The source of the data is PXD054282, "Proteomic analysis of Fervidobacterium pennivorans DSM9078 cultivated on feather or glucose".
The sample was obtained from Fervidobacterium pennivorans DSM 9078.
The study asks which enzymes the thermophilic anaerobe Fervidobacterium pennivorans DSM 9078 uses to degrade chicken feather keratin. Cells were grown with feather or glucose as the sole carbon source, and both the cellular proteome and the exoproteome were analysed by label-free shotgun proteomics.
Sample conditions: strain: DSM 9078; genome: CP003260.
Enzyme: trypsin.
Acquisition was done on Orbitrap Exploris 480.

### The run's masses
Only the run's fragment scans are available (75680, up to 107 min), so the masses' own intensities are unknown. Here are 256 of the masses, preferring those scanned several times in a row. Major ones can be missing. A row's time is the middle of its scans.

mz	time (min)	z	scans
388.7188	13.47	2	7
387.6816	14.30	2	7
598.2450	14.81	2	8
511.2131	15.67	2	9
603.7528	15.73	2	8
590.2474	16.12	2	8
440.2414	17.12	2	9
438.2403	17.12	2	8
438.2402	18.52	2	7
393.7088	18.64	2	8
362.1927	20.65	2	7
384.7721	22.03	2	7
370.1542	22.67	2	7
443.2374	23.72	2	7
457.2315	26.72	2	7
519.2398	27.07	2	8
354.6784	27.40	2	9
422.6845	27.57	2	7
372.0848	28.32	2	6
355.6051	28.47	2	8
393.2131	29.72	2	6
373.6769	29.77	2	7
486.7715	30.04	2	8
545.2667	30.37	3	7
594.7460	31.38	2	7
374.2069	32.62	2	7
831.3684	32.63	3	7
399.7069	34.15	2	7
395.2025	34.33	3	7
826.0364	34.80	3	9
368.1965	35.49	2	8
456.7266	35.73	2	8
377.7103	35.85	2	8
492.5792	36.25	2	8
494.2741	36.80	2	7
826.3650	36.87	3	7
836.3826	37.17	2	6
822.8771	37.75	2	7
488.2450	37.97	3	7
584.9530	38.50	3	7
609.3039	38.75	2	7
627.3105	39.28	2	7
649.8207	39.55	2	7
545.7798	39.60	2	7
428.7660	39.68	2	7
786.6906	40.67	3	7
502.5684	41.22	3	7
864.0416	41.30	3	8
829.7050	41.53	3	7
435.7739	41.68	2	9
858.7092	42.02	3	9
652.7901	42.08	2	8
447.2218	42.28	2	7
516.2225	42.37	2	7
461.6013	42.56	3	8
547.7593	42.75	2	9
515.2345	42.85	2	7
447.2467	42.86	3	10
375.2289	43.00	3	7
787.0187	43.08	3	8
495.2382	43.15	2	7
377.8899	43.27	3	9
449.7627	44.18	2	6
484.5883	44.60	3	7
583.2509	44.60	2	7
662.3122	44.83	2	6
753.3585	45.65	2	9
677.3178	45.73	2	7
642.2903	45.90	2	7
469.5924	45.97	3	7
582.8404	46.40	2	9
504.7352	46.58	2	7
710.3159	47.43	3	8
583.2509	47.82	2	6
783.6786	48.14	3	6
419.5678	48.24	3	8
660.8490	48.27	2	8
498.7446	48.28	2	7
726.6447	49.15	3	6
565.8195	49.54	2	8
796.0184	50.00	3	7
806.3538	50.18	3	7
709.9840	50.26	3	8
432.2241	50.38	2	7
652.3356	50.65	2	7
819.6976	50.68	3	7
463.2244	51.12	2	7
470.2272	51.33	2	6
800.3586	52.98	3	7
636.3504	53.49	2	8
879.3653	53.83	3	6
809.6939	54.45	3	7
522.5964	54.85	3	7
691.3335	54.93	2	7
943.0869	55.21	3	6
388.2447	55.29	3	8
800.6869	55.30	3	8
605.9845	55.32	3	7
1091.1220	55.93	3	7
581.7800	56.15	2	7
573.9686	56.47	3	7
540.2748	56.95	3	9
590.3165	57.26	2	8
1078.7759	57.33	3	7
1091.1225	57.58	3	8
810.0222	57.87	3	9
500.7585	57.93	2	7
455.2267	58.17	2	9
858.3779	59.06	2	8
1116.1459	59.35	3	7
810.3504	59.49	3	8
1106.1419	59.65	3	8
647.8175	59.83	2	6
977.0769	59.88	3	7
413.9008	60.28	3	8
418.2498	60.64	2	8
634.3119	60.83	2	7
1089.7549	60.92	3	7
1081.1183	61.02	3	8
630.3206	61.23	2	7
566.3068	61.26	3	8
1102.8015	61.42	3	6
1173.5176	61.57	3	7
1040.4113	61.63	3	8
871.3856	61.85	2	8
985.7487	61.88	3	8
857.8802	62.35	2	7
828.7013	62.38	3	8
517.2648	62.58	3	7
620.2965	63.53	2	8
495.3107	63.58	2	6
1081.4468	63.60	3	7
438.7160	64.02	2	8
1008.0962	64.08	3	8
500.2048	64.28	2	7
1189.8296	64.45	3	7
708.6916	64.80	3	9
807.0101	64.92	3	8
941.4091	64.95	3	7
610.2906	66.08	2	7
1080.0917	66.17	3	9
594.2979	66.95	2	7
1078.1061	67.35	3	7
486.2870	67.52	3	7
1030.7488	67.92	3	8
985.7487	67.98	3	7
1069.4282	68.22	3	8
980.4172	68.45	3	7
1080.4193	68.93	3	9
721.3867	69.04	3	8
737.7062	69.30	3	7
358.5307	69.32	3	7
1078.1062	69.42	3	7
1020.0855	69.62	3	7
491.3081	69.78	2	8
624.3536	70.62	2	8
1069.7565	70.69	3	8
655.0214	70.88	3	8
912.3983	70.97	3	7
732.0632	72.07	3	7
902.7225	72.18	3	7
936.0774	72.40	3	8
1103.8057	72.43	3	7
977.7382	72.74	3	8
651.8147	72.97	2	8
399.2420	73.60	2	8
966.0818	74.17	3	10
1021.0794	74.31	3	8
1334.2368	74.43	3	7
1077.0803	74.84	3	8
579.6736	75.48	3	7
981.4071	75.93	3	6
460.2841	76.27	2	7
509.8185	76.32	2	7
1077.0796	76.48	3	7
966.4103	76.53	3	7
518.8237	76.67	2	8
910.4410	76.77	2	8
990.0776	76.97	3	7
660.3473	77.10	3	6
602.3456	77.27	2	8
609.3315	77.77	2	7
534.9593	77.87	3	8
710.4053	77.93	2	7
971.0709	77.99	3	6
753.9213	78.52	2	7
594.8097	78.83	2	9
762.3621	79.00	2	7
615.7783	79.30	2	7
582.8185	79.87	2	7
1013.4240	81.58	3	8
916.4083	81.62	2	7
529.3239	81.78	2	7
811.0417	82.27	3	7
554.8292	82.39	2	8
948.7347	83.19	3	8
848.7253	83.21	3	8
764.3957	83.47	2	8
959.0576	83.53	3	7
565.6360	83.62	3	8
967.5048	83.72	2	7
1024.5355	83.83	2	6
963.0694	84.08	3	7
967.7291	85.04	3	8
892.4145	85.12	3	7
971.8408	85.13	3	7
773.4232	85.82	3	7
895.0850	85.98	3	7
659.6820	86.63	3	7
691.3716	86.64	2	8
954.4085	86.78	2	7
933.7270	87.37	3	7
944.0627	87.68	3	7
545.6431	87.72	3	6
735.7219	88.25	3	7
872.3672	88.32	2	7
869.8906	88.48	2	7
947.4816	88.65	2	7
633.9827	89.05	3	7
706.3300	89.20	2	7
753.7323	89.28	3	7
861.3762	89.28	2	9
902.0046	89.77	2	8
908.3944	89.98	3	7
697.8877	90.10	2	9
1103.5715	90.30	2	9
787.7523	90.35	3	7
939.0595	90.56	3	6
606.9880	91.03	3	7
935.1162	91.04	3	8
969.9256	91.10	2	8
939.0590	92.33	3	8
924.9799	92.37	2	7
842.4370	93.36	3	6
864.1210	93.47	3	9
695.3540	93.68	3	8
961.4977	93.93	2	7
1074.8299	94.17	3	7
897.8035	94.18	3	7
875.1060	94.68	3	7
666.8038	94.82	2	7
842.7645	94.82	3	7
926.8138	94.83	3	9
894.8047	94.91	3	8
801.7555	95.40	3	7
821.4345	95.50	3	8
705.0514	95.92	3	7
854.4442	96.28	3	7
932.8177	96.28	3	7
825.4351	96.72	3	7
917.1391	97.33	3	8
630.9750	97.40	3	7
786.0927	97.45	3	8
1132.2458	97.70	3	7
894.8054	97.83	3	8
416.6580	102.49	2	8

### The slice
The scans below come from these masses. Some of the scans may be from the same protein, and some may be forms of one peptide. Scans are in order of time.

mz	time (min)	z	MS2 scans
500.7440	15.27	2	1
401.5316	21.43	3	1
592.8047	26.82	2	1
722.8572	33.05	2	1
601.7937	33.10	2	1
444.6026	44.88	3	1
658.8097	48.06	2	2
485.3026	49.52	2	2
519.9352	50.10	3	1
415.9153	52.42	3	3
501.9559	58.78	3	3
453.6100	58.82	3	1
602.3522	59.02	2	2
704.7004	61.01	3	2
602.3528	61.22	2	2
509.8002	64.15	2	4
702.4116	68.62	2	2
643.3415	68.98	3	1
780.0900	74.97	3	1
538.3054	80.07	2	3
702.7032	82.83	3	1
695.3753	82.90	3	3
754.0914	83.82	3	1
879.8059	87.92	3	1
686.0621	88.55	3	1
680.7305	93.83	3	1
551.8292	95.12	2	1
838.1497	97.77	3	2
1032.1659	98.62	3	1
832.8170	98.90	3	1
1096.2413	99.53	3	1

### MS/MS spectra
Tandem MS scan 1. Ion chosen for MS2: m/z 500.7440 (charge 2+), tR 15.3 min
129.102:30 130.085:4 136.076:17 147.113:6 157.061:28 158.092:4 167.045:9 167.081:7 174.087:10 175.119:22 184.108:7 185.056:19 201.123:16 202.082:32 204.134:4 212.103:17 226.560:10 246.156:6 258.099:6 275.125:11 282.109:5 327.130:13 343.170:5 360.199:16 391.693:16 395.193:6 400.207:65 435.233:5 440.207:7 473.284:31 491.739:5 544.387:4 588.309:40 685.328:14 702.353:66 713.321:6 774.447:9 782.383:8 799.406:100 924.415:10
Peptide matches: {"SNPNDLNAR": "99%"}
Peak annotations: 158.092 y_1-NH3 | 174.087 a_2 | 175.119 y_1 | 184.108 internal NP-CO | 185.056 b_2-NH3 | 202.082 b_2 | 212.103 internal NP | 246.156 y_2 | 282.109 b_3-NH3 | 327.130 internal PND | 343.170 y_3-NH3 | 360.199 y_3 | 391.693 y_7-NH3²⁺ | 400.207 y_7²⁺ | 473.284 y_4 | 491.739 precursor-H2O²⁺ | 588.309 y_5 | 685.328 y_6-NH3 | 702.353 y_6 | 782.383 y_7-NH3 | 799.406 y_7

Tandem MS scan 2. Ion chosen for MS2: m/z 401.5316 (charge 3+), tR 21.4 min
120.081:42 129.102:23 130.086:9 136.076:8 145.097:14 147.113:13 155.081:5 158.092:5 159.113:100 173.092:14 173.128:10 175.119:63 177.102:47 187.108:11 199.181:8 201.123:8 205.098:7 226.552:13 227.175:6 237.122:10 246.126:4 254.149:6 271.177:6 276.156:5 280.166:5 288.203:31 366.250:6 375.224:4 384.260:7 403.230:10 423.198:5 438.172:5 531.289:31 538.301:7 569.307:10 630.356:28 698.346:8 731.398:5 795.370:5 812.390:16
Peptide matches: {"SVGFNEGHVEK": "99%"}
Peak annotations: 120.081 F immonium | 129.102 y_1-H2O | 130.086 y_1-NH3 | 147.113 y_1 | 159.113 a_2 | 187.108 b_2 | 276.156 y_2 | 375.224 y_3 | 423.198 internal EGHV | 438.172 internal NEGH | 569.307 y_5 | 698.346 y_6 | 795.370 y_7-NH3 | 812.390 y_7

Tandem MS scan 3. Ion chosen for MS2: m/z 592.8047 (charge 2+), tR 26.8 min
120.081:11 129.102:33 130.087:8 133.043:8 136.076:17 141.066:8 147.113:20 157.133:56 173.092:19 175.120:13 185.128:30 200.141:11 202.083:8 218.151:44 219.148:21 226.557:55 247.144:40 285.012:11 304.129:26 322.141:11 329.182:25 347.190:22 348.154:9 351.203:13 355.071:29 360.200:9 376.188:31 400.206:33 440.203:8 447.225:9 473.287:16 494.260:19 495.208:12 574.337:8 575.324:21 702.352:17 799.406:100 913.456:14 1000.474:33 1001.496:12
Compared with scan 1, this peptide measures about 184.12 Da heavier. The peaks in common include scan 1's y_1, y_3, y_4, y_6, y_7 and y_7²⁺.
Peptide matches: {"ALSNPNDLNAR": "99%"}
Peak annotations: 157.133 a_2 | 175.120 y_1 | 185.128 b_2 | 360.200 y_3 | 400.206 y_7²⁺ | 473.287 y_4 | 702.352 y_6 | 799.406 y_7 | 913.456 y_8 | 1000.474 y_9

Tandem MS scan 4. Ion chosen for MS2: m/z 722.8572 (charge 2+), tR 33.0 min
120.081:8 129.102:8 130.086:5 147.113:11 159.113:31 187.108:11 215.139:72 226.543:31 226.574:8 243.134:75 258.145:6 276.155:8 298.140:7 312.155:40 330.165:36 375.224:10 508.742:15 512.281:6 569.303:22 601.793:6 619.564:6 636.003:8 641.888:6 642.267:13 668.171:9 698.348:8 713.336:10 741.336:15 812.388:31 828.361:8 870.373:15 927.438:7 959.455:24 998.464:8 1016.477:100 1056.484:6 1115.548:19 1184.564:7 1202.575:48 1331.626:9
Against scan 2, the neutral mass is about 242.13 Da heavier. Shared peaks include that scan's y_1, y_2, y_3, y_5, y_6 and y_7.
Peptide matches: {"LESVGFNEGHVEK": "99%"}
Peak annotations: 120.081 F immonium | 129.102 y_1-H2O | 130.086 y_1-NH3 | 147.113 y_1 | 159.113 internal SV-CO | 187.108 internal SV | 215.139 a_2 | 243.134 b_2 | 258.145 y_2-H2O | 276.155 y_2 | 312.155 b_3-H2O | 330.165 b_3 | 375.224 y_3 | 508.742 y_9²⁺ | 512.281 y_4 | 569.303 y_5 | 601.793 y_11²⁺ | 698.348 y_6 | 812.388 y_7 | 959.455 y_8 | 998.464 y_9-H2O | 1016.477 y_9 | 1115.548 y_10 | 1184.564 y_11-H2O | 1202.575 y_11 | 1331.626 y_12

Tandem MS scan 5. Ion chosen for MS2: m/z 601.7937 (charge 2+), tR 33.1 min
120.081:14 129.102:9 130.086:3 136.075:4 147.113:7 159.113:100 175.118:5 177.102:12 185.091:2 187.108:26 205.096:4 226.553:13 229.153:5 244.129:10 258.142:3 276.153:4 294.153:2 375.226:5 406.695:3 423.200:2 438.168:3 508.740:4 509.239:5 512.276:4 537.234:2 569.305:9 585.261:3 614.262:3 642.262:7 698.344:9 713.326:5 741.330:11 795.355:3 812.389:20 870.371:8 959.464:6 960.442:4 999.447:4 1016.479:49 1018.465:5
Same neutral mass as scan 2, in a different charge state, but 12 min later. The peaks in common include scan 2's b_2, y_1, y_2, y_3, y_5, y_6 and y_7.
Peptide matches: {"SVGFNEGHVEK": "99%"}
Peak annotations: 120.081 F immonium | 129.102 y_1-H2O | 130.086 y_1-NH3 | 147.113 y_1 | 159.113 a_2 | 177.102 internal GF-CO | 187.108 b_2 | 205.096 internal GF | 244.129 b_3 | 258.142 y_2-H2O | 276.153 y_2 | 294.153 internal GHV | 375.226 y_3 | 406.695 y_7²⁺ | 423.200 internal EGHV | 508.740 y_9²⁺ | 509.239 y_9²⁺ 13C | 512.276 y_4 | 569.305 y_5 | 698.344 y_6 | 795.355 y_7-NH3 | 812.389 y_7 | 959.464 y_8 | 999.447 y_9-NH3 | 1016.479 y_9

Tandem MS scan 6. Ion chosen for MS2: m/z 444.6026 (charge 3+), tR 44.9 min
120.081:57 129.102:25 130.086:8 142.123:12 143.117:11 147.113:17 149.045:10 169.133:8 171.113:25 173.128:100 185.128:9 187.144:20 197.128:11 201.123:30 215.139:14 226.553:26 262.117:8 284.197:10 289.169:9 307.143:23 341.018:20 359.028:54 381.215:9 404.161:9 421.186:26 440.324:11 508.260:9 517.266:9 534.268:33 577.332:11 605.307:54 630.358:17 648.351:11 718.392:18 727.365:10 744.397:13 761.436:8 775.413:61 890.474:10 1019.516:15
Peptide matches: {"KVIVVTDPVAYK": "90%"}
Peak annotations: 129.102 y_1-H2O | 130.086 y_1-NH3 | 147.113 y_1 | 289.169 y_5²⁺ | 381.215 y_3 | 440.324 b_4 | 577.332 y_5 | 775.413 y_7-H2O
Looks chimeric with: LGLALNC(cam)K/2 at m/z 444.75, with 171.113 b_2 | 284.197 b_3 | 307.143 y_2 | 421.186 y_3 | 534.268 y_4 | 605.307 y_5 | 718.392 y_6

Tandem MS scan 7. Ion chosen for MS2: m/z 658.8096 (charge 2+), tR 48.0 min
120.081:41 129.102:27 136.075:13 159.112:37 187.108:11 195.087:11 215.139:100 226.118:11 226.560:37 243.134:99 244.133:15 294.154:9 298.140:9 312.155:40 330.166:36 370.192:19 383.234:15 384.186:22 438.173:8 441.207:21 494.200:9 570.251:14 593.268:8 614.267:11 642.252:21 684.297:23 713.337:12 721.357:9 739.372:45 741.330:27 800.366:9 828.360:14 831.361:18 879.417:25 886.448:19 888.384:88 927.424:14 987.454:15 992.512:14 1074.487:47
Against scan 4, the neutral mass is about 128.10 Da lighter. The peaks in common include scan 4's b_2 and b_3. Moved by the same mass: that scan's y_4 to 384.186 (y_3 here), y_5 to 441.207 (y_4 here), y_6 to 570.251 (y_5 here), y_7 to 684.297 (y_6 here), y_8 to 831.361 (y_7 here).
Peptide matches: {"LESVGFNEGHVE": "99%"}
Peak annotations: 120.081 F immonium | 159.112 internal SV-CO | 187.108 internal SV | 195.087 internal GH | 215.139 a_2 | 243.134 b_2 | 294.154 internal GHV | 312.155 b_3-H2O | 330.166 b_3 | 384.186 y_3 | 438.173 internal NEGH | 441.207 y_4 | 570.251 y_5 | 593.268 y_11-H2O²⁺ | 684.297 y_6 | 831.361 y_7 | 888.384 y_8 | 987.454 y_9 | 1074.487 y_10

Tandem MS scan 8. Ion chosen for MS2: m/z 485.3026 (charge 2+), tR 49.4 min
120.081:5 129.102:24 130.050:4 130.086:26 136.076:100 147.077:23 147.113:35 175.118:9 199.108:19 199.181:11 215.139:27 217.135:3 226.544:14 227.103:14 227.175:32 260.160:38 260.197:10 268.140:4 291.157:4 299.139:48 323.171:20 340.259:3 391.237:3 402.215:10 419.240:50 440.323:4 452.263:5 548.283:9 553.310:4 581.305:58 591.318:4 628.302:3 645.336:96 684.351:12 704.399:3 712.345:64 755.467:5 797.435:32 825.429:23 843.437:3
Peptide matches: {"KVIVVTDPV": "30%"}
Peak annotations: 215.139 y_2 | 440.323 b_4 | 755.467 b_7

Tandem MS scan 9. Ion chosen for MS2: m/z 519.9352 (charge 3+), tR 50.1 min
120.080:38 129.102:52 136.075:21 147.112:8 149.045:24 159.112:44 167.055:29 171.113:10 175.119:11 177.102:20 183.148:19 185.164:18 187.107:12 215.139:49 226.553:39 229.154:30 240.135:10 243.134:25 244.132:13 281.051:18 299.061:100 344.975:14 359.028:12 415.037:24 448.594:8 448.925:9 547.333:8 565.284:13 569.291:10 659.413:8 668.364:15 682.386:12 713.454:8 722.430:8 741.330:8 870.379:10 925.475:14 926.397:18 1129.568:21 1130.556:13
Compared with scan 4, this peptide measures about 113.08 Da heavier. Recurring here: that scan's b_2. Shifted by that mass, divided by the ion's charge: scan 4's y_5 to 682.386 (y_6 here), y_7 to 925.475 (y_8 here), y_9 to 1129.568 (y_10 here), y_9²⁺ to 565.284 (y_10²⁺ here).
Peptide matches: {"LESVGFNEGHVEKL": "80%"}
Peak annotations: 120.080 F immonium | 215.139 a_2 | 243.134 b_2 | 565.284 y_10²⁺ | 682.386 y_6 | 925.475 y_8 | 1129.568 y_10

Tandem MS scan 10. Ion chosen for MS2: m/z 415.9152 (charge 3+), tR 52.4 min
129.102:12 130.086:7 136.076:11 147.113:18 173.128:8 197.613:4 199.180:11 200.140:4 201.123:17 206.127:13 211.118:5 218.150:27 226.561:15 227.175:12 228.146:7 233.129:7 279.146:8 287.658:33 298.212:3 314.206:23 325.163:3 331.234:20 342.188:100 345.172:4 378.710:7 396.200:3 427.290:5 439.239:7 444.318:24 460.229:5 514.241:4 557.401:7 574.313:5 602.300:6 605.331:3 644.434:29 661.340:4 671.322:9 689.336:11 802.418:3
Peptide matches: {"ARNPYSILLAK": "99%"}
Peak annotations: 129.102 y_1-H2O | 130.086 y_1-NH3 | 136.076 Y immonium | 147.113 y_1 | 199.180 internal IL-CO | 200.140 y_2-H2O | 201.123 y_2-NH3 | 211.118 b_2-NH3 | 218.150 y_2 | 227.175 internal IL | 228.146 b_2 | 298.212 internal LLA | 314.206 y_3-NH3 | 325.163 b_3-NH3 | 331.234 y_3 | 342.188 b_3 | 345.172 b_6²⁺ | 427.290 y_4-NH3 | 439.239 b_4 | 444.318 y_4 | 557.401 y_5 | 602.300 b_5 | 644.434 y_6 | 661.340 a_6 | 671.322 b_6-H2O | 689.336 b_6 | 802.418 b_7

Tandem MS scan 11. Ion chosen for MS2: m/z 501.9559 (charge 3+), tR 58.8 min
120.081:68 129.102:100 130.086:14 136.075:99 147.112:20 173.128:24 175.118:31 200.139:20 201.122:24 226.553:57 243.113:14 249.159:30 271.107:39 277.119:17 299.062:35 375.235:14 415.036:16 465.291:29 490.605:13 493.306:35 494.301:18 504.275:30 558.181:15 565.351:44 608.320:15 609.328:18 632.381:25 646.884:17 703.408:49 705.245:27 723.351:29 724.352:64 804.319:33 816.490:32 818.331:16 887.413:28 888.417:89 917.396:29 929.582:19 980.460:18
Peptide matches: {"NPYSILLAKETVR": "99%"}
Peak annotations: 136.075 Y immonium | 175.118 y_1 | 375.235 y_3 | 465.291 y_8²⁺ | 504.275 y_4 | 565.351 y_10²⁺ | 632.381 y_5 | 646.884 y_11²⁺ | 703.408 y_6 | 816.490 y_7 | 929.582 y_8

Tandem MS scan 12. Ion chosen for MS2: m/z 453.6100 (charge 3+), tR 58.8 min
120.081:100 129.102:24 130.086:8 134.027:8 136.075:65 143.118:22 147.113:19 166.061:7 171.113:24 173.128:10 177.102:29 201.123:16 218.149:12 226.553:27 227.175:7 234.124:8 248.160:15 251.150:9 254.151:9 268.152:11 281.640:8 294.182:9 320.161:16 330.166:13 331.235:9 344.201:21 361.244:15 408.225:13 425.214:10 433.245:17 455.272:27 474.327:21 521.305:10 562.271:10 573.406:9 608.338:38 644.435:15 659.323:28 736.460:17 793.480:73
Against scan 10, this peptide measures about 113.08 Da heavier. The peaks in common include that scan's y_1, y_2, y_3 and y_6. Moved by the same mass: that scan's b_3 to 455.272 (b_4 here).
Peptide matches: {"LARNPYSILLAK": "90%"}
Peak annotations: 129.102 y_1-H2O | 130.086 y_1-NH3 | 136.075 Y immonium | 147.113 y_1 | 201.123 y_2-NH3 | 218.149 y_2 | 268.152 b_5-NH3²⁺ | 331.235 y_3 | 455.272 b_4 | 644.435 y_6

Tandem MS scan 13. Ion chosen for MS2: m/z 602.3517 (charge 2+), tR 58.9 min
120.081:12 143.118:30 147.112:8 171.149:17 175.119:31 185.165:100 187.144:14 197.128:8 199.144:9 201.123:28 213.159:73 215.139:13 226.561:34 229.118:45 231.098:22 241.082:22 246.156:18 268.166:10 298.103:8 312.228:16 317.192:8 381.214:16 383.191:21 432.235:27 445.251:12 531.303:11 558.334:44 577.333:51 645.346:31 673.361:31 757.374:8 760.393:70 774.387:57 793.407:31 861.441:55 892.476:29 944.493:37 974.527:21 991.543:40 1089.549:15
Compared with scan 6, this peptide measures about 128.10 Da lighter. The peaks in common include scan 6's y_1, y_3 and y_5. Moved by the same mass: scan 6's b_4 to 312.228 (b_3 here).
Peptide matches: {"VIVVTDPVAYK": "99%"}
Peak annotations: 147.112 y_1 | 185.165 a_2 | 213.159 b_2 | 268.166 internal PVA | 312.228 b_3 | 381.214 y_3 | 383.191 internal DPVA | 577.333 y_5 | 793.407 y_7 | 892.476 y_8 | 974.527 y_9-NH3 | 991.543 y_9
Looks chimeric with: EEGIENVWAR/2 at m/z 601.79, with 175.119 y_1 | 246.156 y_2 | 432.235 y_3 | 531.303 y_4 | 645.346 y_5 | 774.387 y_6 | 944.493 y_8

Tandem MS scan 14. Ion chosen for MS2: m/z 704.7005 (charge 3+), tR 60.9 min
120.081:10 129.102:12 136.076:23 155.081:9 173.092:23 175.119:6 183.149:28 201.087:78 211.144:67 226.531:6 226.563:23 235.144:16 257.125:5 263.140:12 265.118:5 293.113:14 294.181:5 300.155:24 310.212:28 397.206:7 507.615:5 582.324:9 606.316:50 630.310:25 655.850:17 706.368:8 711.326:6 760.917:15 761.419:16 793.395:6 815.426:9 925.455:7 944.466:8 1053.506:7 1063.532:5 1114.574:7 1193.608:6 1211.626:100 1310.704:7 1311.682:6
Peptide matches: {"AEVYEPIVPGLEGKPGEAEK": "90%"}
Peak annotations: 129.102 y_1-H2O | 136.076 Y immonium | 155.081 internal PG | 173.092 a_2 | 183.149 internal PI-CO | 201.087 b_2 | 211.144 internal PI | 235.144 internal VY-CO | 263.140 internal VY | 265.118 internal YE-CO | 293.113 internal YE | 300.155 b_3 | 310.212 internal PIV | 397.206 internal PGLE | 582.324 internal PGLEGK | 606.316 y_12²⁺ | 630.310 y_6 | 655.850 y_13²⁺ | 760.917 y_15²⁺ | 761.419 y_15²⁺ 13C | 815.426 y_8 | 944.466 y_9 | 1114.574 y_11 | 1193.608 y_12-H2O | 1211.626 y_12 | 1310.704 y_13

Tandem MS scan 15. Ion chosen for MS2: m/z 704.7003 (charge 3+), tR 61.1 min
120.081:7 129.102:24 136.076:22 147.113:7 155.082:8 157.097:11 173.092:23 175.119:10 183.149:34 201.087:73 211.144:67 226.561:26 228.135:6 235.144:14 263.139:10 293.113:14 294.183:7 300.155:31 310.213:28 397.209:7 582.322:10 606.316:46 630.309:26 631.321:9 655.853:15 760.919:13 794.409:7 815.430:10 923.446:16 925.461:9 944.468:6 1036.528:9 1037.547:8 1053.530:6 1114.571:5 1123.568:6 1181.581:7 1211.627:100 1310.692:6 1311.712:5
Same precursor as scan 14 and at about the same time. Shared peaks include scan 14's y_8, y_9, y_11, y_12, y_12²⁺, y_13, y_13²⁺ and y_15²⁺.
Peptide matches: {"AEVYEPIVPGLEGKPGEAEK": "99%"}
Peak annotations: 129.102 y_1-H2O | 136.076 Y immonium | 147.113 y_1 | 155.082 internal PG | 173.092 a_2 | 183.149 internal PI-CO | 201.087 b_2 | 211.144 internal PI | 235.144 internal VY-CO | 263.139 internal VY | 293.113 internal YE | 300.155 b_3 | 310.213 internal PIV | 397.209 internal PGLE | 582.322 internal PGLEGK | 606.316 y_12²⁺ | 630.309 y_6 | 655.853 y_13²⁺ | 760.919 y_15²⁺ | 815.430 y_8 | 944.468 y_9 | 1114.571 y_11 | 1211.627 y_12 | 1310.692 y_13

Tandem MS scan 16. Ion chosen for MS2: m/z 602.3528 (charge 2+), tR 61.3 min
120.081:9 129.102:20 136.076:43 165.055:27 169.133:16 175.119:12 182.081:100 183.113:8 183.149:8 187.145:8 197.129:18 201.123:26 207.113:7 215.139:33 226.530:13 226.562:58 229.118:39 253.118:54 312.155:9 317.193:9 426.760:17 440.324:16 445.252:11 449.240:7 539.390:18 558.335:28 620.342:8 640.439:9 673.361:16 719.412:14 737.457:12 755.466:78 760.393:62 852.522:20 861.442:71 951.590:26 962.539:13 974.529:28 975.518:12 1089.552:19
Relative to scan 6, the neutral mass is about 128.09 Da lighter. The peaks in common include that scan's b_4. Shifted by that mass: that scan's y_3 to 253.118 (y_2 here), y_5 to 449.240 (y_4 here).
Peptide matches: {"KVIVVTDPVAY": "99%"}
Peak annotations: 136.076 Y immonium | 182.081 y_1 | 253.118 y_2 | 312.155 internal DPV | 426.760 b_8²⁺ | 440.324 b_4 | 449.240 y_4 | 539.390 b_5 | 640.439 b_6 | 737.457 b_7-H2O | 755.466 b_7 | 852.522 b_8 | 951.590 b_9

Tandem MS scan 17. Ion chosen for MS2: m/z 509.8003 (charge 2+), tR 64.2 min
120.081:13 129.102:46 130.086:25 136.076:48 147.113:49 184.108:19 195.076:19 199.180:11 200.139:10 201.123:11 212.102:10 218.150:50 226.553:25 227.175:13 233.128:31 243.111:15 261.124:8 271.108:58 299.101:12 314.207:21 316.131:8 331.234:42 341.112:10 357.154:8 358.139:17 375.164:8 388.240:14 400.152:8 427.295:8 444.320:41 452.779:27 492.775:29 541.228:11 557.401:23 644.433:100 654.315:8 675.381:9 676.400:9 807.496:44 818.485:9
Relative to scan 10, this peptide measures about 227.14 Da lighter. Shared peaks include scan 10's y_1, y_2, y_3, y_4, y_5 and y_6. Shifted by that mass: scan 10's b_4 to 212.102 (b_2 here), b_5 to 375.164 (b_3 here).
Peptide matches: {"NPYSILLAK": "99%"}
Peak annotations: 129.102 y_1-H2O | 130.086 y_1-NH3 | 136.076 Y immonium | 147.113 y_1 | 184.108 a_2 | 195.076 b_2-NH3 | 199.180 internal IL-CO | 200.139 y_2-H2O | 201.123 y_2-NH3 | 212.102 b_2 | 218.150 y_2 | 227.175 internal IL | 233.128 internal PY-CO | 261.124 internal PY | 314.207 y_3-NH3 | 331.234 y_3 | 357.154 b_3-H2O | 358.139 b_3-NH3 | 375.164 b_3 | 427.295 y_4-NH3 | 444.320 y_4 | 452.779 y_8²⁺ | 557.401 y_5 | 644.433 y_6 | 807.496 y_7

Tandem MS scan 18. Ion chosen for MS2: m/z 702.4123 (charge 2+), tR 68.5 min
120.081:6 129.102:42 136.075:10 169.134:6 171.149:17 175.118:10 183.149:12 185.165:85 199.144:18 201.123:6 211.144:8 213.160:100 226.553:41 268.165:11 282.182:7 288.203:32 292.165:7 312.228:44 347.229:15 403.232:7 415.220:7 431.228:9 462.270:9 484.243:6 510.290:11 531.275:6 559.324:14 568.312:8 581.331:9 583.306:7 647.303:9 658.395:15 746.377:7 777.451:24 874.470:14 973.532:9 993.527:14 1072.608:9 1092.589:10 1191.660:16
Compared with scan 13, this peptide measures about 200.12 Da heavier. Recurring here: that scan's b_2 and b_3. Shifted by that mass: scan 13's y_1 to 347.229 (y_3 here), y_3 to 581.331 (y_5 here), y_5 to 777.451 (y_7 here), y_7 to 993.527 (y_9 here), y_8 to 1092.589 (y_10 here).
Peptide matches: {"VIVVTDPVAYKVT": "99%"}
Peak annotations: 136.075 Y immonium | 171.149 internal VV-CO | 185.165 a_2 | 199.144 internal VV | 201.123 y_2-H2O | 213.160 b_2 | 268.165 internal PVA | 292.165 internal YK | 312.228 b_3 | 347.229 y_3 | 415.220 internal VVTD | 431.228 internal PVAY | 462.270 internal VAYK | 510.290 y_4 | 559.324 internal PVAYK | 581.331 y_5 | 658.395 internal PVAYKV | 777.451 y_7 | 874.470 y_8-H2O | 993.527 y_9 | 1092.589 y_10 | 1191.660 y_11

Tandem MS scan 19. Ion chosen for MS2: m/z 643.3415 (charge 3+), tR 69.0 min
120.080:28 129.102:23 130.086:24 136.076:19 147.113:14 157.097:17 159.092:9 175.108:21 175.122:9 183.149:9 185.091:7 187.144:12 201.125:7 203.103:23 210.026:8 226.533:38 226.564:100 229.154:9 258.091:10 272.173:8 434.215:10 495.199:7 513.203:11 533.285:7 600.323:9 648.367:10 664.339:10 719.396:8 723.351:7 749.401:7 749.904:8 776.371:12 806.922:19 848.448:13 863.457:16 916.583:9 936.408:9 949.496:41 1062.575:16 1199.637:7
Peptide matches: {"TTIDALNHITEASTTLAR": "99%"}
Peak annotations: 175.108 a_2 | 175.122 y_1 | 185.091 b_2-H2O | 203.103 b_2 | 600.323 y_11²⁺ | 648.367 y_6 | 719.396 y_7 | 749.401 y_14²⁺ | 749.904 y_14²⁺ 13C | 806.922 y_15²⁺ | 848.448 y_8 | 863.457 y_16²⁺ | 949.496 y_9 | 1062.575 y_10 | 1199.637 y_11

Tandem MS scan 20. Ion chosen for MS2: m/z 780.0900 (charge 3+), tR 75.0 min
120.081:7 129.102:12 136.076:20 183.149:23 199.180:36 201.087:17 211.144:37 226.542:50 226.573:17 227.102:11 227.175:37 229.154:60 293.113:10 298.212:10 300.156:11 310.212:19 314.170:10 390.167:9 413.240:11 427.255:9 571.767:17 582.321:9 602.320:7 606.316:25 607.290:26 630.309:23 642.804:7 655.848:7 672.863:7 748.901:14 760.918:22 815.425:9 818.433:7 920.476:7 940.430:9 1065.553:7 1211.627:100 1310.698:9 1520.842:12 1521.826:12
Compared with scan 14, this peptide measures about 226.17 Da heavier. The peaks in common include scan 14's y_6, y_8, y_12, y_12²⁺, y_13, y_13²⁺ and y_15²⁺. Shifted by that mass: that scan's b_2 to 427.255 (b_4 here).
Peptide matches: {"ILAEVYEPIVPGLEGKPGEAEK": "90%"}
Peak annotations: 129.102 y_1-H2O | 136.076 Y immonium | 183.149 internal PI-CO | 199.180 a_2 | 201.087 internal AE | 211.144 internal PI | 227.102 internal EP | 227.175 b_2 | 293.113 internal YE | 298.212 b_3 | 300.156 internal AEV | 310.212 internal PIV | 314.170 internal LAE | 390.167 internal YEP | 413.240 internal LAEV | 427.255 b_4 | 582.321 internal PGLEGK | 606.316 y_12²⁺ | 630.309 y_6 | 655.848 y_13²⁺ | 760.918 y_15²⁺ | 815.425 y_8 | 818.433 b_7 | 1211.627 y_12 | 1310.698 y_13 | 1520.842 y_15

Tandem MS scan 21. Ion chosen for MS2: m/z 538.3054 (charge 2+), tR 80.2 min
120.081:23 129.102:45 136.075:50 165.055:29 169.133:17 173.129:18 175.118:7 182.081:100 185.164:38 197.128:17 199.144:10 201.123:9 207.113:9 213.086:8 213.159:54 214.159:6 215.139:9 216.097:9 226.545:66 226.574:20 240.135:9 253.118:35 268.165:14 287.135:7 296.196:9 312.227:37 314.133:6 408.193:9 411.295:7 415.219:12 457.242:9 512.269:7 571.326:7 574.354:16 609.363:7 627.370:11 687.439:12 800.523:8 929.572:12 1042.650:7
Against scan 13, the neutral mass is about 128.09 Da lighter. The peaks in common include that scan's b_2 and b_3. Moved by the same mass: scan 13's y_3 to 253.118 (y_2 here).
Peptide matches: {"VIVVTDPVAY": "99%"}
Peak annotations: 136.075 Y immonium | 169.133 internal PV-CO | 173.129 internal VT-CO | 182.081 y_1 | 185.164 a_2 | 197.128 internal PV | 199.144 internal VV | 201.123 internal VT | 213.086 internal DP | 213.159 b_2 | 253.118 y_2 | 268.165 internal PVA | 312.227 b_3 | 314.133 internal TDP | 411.295 b_4 | 415.219 internal VVTD | 609.363 b_6-H2O | 627.370 b_6

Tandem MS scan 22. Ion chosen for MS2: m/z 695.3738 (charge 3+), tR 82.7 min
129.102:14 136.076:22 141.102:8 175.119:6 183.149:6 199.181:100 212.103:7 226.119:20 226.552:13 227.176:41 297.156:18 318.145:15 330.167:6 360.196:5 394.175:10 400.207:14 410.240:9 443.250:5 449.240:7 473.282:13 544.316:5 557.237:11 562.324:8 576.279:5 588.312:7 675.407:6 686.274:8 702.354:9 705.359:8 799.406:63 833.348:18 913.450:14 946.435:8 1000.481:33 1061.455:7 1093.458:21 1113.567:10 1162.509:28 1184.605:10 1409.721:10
Relative to scan 3, this peptide measures about 899.50 Da heavier. The peaks in common include that scan's y_1, y_3, y_4, y_6, y_7, y_7²⁺, y_8 and y_9.
Peptide matches: {"LIATYLPQALSNPNDLNAR": "99%"}
Peak annotations: 136.076 Y immonium | 175.119 y_1 | 199.181 a_2 | 212.103 internal NP | 226.119 internal PQ | 227.176 b_2 | 297.156 internal PQA | 360.196 y_3 | 400.207 y_7²⁺ | 410.240 internal LPQA | 449.240 internal IATY | 473.282 y_4 | 544.316 b_5-H2O | 562.324 b_5 | 588.312 y_5 | 675.407 b_6 | 702.354 y_6 | 705.359 y_13²⁺ | 799.406 y_7 | 913.450 y_8 | 1000.481 y_9 | 1113.567 y_10 | 1184.605 y_11 | 1409.721 y_13
Looks chimeric with: LITDIFEYC(cam)SK/2 at m/z 694.84, with 394.175 y_3 | 443.250 b_4 | 557.237 y_4 | 833.348 y_6 | 946.435 y_7 | 1061.455 y_8 | 1162.509 y_9

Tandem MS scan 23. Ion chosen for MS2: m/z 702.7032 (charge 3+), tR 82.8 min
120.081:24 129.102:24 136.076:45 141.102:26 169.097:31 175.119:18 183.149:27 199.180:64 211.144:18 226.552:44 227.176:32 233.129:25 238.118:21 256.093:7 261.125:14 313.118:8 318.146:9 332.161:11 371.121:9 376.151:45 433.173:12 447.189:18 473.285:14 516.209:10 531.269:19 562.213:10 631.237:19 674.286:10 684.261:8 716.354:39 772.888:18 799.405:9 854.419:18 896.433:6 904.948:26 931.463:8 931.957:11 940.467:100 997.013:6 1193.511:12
Peptide matches: {"LIATYLPQALSNPNDLNAR, carrying a sodium ion in place of a proton (+21.982 Da) at an undetermined site": "40%"}
Peak annotations: 136.076 Y immonium | 175.119 y_1 | 183.149 internal LP-CO | 199.180 a_2 | 211.144 internal LP | 227.176 b_2 | 473.285 y_4 | 716.354 y_13²⁺ | 772.888 y_14²⁺ | 854.419 y_15²⁺ | 896.433 y_16-NH3²⁺ | 904.948 y_16²⁺ | 931.463 y_17-H2O²⁺ | 931.957 y_17-NH3²⁺ | 940.467 y_17²⁺ | 997.013 y_18²⁺

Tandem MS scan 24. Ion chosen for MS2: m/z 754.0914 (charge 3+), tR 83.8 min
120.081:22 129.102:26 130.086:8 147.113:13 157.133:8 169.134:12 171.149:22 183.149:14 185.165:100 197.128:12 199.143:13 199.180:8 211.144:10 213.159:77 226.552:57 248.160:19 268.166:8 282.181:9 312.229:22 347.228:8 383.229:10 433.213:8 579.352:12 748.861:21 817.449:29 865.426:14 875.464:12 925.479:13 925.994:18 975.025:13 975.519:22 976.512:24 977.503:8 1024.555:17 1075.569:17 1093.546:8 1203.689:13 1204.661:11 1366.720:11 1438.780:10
Relative to scan 18, this peptide measures about 856.44 Da heavier. Shared peaks include scan 18's b_2 and b_3. Moved by the same mass: scan 18's y_3 to 1203.689 (y_11 here), y_4 to 1366.720 (y_12 here).
Peptide matches: {"VIVVTDPVAYKVTGAWDVVTK": "99%"}
Peak annotations: 129.102 y_1-H2O | 130.086 y_1-NH3 | 147.113 y_1 | 169.134 internal PV-CO | 171.149 internal VV-CO | 185.165 a_2 | 197.128 internal PV | 199.143 internal VV | 213.159 b_2 | 248.160 y_2 | 268.166 internal PVA | 312.229 b_3 | 347.228 y_3 | 817.449 y_15²⁺ | 875.464 y_8 | 925.479 y_17²⁺ | 975.025 y_18²⁺ | 975.519 y_18²⁺ 13C | 976.512 y_9 | 1024.555 y_19²⁺ | 1075.569 y_10 | 1203.689 y_11 | 1366.720 y_12

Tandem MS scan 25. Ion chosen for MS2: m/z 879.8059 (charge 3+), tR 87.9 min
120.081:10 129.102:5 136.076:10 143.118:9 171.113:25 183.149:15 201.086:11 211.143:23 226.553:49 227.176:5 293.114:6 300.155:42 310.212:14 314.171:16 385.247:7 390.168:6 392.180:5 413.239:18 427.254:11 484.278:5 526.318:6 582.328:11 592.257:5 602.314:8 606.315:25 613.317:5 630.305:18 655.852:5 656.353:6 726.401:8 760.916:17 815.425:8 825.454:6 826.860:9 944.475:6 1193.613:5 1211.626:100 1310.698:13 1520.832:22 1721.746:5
Against scan 20, the neutral mass is about 299.15 Da heavier. The peaks in common include that scan's y_6, y_8, y_12, y_12²⁺, y_13, y_13²⁺, y_15 and y_15²⁺. Moved by the same mass: that scan's b_2 to 526.318 (b_5 here), b_4 to 726.401 (b_7 here).
Peptide matches: {"VAEILAEVYEPIVPGLEGKPGEAEK": "99%"}
Peak annotations: 129.102 y_1-H2O | 136.076 Y immonium | 143.118 a_2 | 171.113 b_2 | 183.149 internal PI-CO | 201.086 internal AE | 211.143 internal PI | 227.176 internal IL | 293.114 internal YE | 300.155 b_3 | 310.212 internal PIV | 314.171 internal AEI | 385.247 a_4 | 390.168 internal YEP | 392.180 internal EVY | 413.239 b_4 | 427.254 internal AEIL | 526.318 b_5 | 582.328 internal PGLEGK | 606.315 y_12²⁺ | 630.305 y_6 | 655.852 y_13²⁺ | 656.353 y_13²⁺ 13C | 726.401 b_7 | 760.916 y_15²⁺ | 815.425 y_8 | 825.454 y_16²⁺ | 944.475 y_9 | 1193.613 y_12-H2O | 1211.626 y_12 | 1310.698 y_13 | 1520.832 y_15

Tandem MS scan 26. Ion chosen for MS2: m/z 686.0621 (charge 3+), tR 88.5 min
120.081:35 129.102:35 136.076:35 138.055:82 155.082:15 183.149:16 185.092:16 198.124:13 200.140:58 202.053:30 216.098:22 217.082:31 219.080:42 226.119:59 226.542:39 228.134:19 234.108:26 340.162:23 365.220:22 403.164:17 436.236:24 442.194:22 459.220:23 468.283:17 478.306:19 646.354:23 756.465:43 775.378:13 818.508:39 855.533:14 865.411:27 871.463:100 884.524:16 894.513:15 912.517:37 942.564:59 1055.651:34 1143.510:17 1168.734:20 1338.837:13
Peptide matches: {"AM(ox)TTPSLGLLLSVAPIKAEK": "90%"}
Peak annotations: 129.102 y_1-H2O | 155.082 b_2-CH4SO | 219.080 b_2 | 403.164 b_4-H2O | 468.283 internal PSLGL | 756.465 y_7 | 818.508 y_16²⁺ | 855.533 y_8 | 942.564 y_9 | 1055.651 y_10 | 1168.734 y_11 | 1338.837 y_13

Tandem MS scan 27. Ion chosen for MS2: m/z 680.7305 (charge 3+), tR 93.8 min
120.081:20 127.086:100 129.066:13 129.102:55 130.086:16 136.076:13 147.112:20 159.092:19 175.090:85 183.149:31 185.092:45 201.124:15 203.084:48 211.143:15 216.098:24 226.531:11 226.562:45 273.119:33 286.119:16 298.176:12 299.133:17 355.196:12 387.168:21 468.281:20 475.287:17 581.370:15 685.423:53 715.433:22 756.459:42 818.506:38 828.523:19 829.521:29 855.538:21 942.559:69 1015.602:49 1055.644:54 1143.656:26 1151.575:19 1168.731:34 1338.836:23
Against scan 26, the neutral mass is about 15.99 Da lighter. Recurring here: scan 26's y_7, y_9, y_10, y_11, y_13 and y_16²⁺. Shifted by that mass: that scan's b_2 to 203.084.
Peptide matches: {"AMTTPSLGLLLSVAPIKAEK": "99%"}
Peak annotations: 129.102 y_1-H2O | 130.086 y_1-NH3 | 147.112 y_1 | 175.090 a_2 | 183.149 internal PI-CO | 185.092 internal PS | 201.124 internal SL | 203.084 b_2 | 211.143 internal PI | 286.119 b_3-H2O | 298.176 internal PSL | 355.196 internal PSLG | 387.168 b_4-H2O | 468.281 internal PSLGL | 475.287 y_4 | 685.423 y_6 | 756.459 y_7 | 818.506 y_16²⁺ | 942.559 y_9 | 1055.644 y_10 | 1168.731 y_11 | 1338.836 y_13

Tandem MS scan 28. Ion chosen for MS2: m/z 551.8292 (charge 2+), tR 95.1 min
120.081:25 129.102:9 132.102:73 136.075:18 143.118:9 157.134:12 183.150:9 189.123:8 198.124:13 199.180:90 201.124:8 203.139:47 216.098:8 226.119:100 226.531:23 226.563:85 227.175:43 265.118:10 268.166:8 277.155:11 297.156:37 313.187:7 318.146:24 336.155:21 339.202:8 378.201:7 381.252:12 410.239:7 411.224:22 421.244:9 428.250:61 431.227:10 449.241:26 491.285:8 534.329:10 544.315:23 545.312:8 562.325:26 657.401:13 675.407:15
Against scan 22, the neutral mass is about 981.46 Da lighter. Recurring here: that scan's b_2, b_5 and b_6.
Peptide matches: {"LIATYLPQAL": "99%"}
Peak annotations: 132.102 y_1 | 136.075 Y immonium | 198.124 internal PQ-CO | 199.180 a_2 | 203.139 y_2 | 226.119 internal PQ | 227.175 b_2 | 265.118 internal TY | 277.155 internal YL | 297.156 internal PQA | 313.187 y_3-H2O | 318.146 internal ATY-H2O | 336.155 internal ATY | 339.202 internal LPQ | 378.201 internal TYL | 381.252 b_4-H2O | 410.239 y_4-H2O | 411.224 y_4-NH3 | 428.250 y_4 | 449.241 internal IATY | 534.329 a_5 | 544.315 b_5-H2O | 562.325 b_5 | 657.401 b_6-H2O | 675.407 b_6

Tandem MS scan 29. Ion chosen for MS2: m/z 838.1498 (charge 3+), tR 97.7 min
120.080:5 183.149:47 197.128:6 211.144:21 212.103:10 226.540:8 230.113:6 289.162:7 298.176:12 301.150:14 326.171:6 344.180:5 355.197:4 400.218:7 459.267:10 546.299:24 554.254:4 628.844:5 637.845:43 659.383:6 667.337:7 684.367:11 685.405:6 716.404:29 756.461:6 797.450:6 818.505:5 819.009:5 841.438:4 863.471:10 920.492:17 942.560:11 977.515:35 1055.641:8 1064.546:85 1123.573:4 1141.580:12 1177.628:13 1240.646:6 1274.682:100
Compared with scan 26, this peptide measures about 456.26 Da heavier. Shared peaks include scan 26's y_7, y_9, y_10 and y_16²⁺.
Peptide matches: {"LTELAM(ox)TTPSLGLLLSVAPIKAEK": "60%"}
Peak annotations: 197.128 b_2-H2O | 326.171 b_3-H2O | 344.180 b_3 | 756.461 y_7 | 818.505 y_16²⁺ | 819.009 y_16²⁺ 13C | 942.560 y_9 | 1055.641 y_10

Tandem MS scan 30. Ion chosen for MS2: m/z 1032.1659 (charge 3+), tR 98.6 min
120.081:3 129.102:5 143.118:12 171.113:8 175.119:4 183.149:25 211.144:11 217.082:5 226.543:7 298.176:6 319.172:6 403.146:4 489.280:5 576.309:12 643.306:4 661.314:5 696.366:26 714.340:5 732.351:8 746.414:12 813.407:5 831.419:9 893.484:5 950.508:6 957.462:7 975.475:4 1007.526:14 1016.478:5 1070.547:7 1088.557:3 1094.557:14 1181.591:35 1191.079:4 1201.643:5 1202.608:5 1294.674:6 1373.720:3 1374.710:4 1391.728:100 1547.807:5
Peptide matches: {"GIEDWLFNM(ox)GITEKLESVGFNEGHVEK": "60%"}
Peak annotations: 120.081 F immonium | 129.102 y_1-H2O | 143.118 a_2 | 171.113 b_2 | 714.340 b_6 | 957.462 b_8-H2O | 975.475 b_8 | 1016.478 y_9 | 1191.079 y_21²⁺

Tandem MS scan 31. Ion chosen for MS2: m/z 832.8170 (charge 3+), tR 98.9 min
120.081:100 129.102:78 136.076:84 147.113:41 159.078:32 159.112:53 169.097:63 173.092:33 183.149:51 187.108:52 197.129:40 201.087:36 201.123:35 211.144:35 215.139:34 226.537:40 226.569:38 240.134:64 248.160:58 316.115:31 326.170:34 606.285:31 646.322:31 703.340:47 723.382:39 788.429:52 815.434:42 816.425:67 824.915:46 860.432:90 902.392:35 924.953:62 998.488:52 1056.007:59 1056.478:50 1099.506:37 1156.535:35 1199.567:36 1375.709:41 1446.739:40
Peptide matches: {"LTELAMTTPSLGLLLSVAPIKAEK": "60%"}
Peak annotations: 129.102 y_1-H2O | 147.113 y_1 | 197.129 b_2-H2O | 215.139 b_2 | 326.170 b_3-H2O

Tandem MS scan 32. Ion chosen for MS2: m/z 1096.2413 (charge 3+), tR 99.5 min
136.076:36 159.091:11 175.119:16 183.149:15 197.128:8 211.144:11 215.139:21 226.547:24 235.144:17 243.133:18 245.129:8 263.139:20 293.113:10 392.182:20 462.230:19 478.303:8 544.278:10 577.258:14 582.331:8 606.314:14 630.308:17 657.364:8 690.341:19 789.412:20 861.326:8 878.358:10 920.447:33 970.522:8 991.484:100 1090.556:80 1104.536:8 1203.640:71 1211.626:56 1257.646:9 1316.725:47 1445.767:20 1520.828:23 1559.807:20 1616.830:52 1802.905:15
Compared with scan 25, the neutral mass is about 649.31 Da heavier. Recurring here: scan 25's y_6, y_12, y_12²⁺ and y_15.
Peptide matches: {"EIYPFVAEILAEVYEPIVPGLEGKPGEAEK": "60%"}
Peak annotations: 136.076 Y immonium | 215.139 a_2 | 243.133 b_2 | 392.182 internal EVY | 544.278 internal PFVAE | 606.314 y_12²⁺ | 630.308 y_6 | 657.364 internal PFVAEI | 1090.556 precursor-NH3³⁺ | 1211.626 y_12 | 1520.828 y_15

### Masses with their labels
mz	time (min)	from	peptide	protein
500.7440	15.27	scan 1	SNPNDLNAR	Alcohol dehydrogenase, class IV (H9UE77)
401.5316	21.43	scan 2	SVGFNEGHVEK	Alcohol dehydrogenase, class IV (H9UE77)
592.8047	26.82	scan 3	ALSNPNDLNAR	Alcohol dehydrogenase, class IV (H9UE77)
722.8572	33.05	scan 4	LESVGFNEGHVEK	Alcohol dehydrogenase, class IV (H9UE77)
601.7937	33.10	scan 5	SVGFNEGHVEK	Alcohol dehydrogenase, class IV (H9UE77)
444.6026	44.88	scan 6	KVIVVTDPVAYK	Alcohol dehydrogenase, class IV (H9UE77)
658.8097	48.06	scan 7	LESVGFNEGHVE	Alcohol dehydrogenase, class IV (H9UE77)
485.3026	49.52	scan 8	KVIVVTDPV (only a guess)	Alcohol dehydrogenase, class IV (H9UE77), if the peptide is right
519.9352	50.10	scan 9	LESVGFNEGHVEKL (uncertain)	Alcohol dehydrogenase, class IV (H9UE77), if the peptide is right
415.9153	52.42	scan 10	ARNPYSILLAK	Alcohol dehydrogenase, class IV (H9UE77)
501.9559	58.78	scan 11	NPYSILLAKETVR	Alcohol dehydrogenase, class IV (H9UE77)
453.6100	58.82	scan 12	LARNPYSILLAK	Alcohol dehydrogenase, class IV (H9UE77)
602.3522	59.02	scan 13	VIVVTDPVAYK	Alcohol dehydrogenase, class IV (H9UE77)
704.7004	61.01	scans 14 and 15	AEVYEPIVPGLEGKPGEAEK	Alcohol dehydrogenase, class IV (H9UE77)
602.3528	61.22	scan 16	KVIVVTDPVAY	Alcohol dehydrogenase, class IV (H9UE77)
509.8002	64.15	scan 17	NPYSILLAK	Alcohol dehydrogenase, class IV (H9UE77)
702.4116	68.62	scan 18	VIVVTDPVAYKVT	Alcohol dehydrogenase, class IV (H9UE77)
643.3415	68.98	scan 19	TTIDALNHITEASTTLAR	Alcohol dehydrogenase, class IV (H9UE77)
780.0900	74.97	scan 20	ILAEVYEPIVPGLEGKPGEAEK	Alcohol dehydrogenase, class IV (H9UE77)
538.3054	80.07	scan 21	VIVVTDPVAY	Alcohol dehydrogenase, class IV (H9UE77)
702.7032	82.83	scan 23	LIATYLPQALSNPNDLNAR with a sodium ion in place of a proton (+21.982 Da); the site is not settled (only a guess)	Alcohol dehydrogenase, class IV (H9UE77), if the peptide is right
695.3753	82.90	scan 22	LIATYLPQALSNPNDLNAR	Alcohol dehydrogenase, class IV (H9UE77)
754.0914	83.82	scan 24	VIVVTDPVAYKVTGAWDVVTK	Alcohol dehydrogenase, class IV (H9UE77)
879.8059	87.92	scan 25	VAEILAEVYEPIVPGLEGKPGEAEK	Alcohol dehydrogenase, class IV (H9UE77)
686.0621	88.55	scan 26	AM(ox)TTPSLGLLLSVAPIKAEK	Alcohol dehydrogenase, class IV (H9UE77)
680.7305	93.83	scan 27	AMTTPSLGLLLSVAPIKAEK	Alcohol dehydrogenase, class IV (H9UE77)
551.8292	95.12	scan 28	LIATYLPQAL	Alcohol dehydrogenase, class IV (H9UE77)
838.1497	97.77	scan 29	LTELAM(ox)TTPSLGLLLSVAPIKAEK (uncertain)	Alcohol dehydrogenase, class IV (H9UE77), if the peptide is right
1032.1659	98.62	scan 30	GIEDWLFNM(ox)GITEKLESVGFNEGHVEK (uncertain)	Alcohol dehydrogenase, class IV (H9UE77), if the peptide is right
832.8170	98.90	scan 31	LTELAMTTPSLGLLLSVAPIKAEK (uncertain)	Alcohol dehydrogenase, class IV (H9UE77), if the peptide is right
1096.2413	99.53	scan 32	EIYPFVAEILAEVYEPIVPGLEGKPGEAEK (uncertain)	Alcohol dehydrogenase, class IV (H9UE77), if the peptide is right

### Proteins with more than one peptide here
- Scans 1, 2, 3, 4, 5, 6, 7, 10, 11, 12, 13, 14, 15, 16, 17, 18, 19, 20, 21, 22, 24, 25, 26, 27 and 28: 22 peptides of Alcohol dehydrogenase, class IV (Ferpe_1767, H9UE77). These scans cover residues 44-65, 204-253, 310-334, 352-364 and 369-388 of its 402 residues. Scans 8, 9, 23, 29, 30, 31 and 32 may belong here too.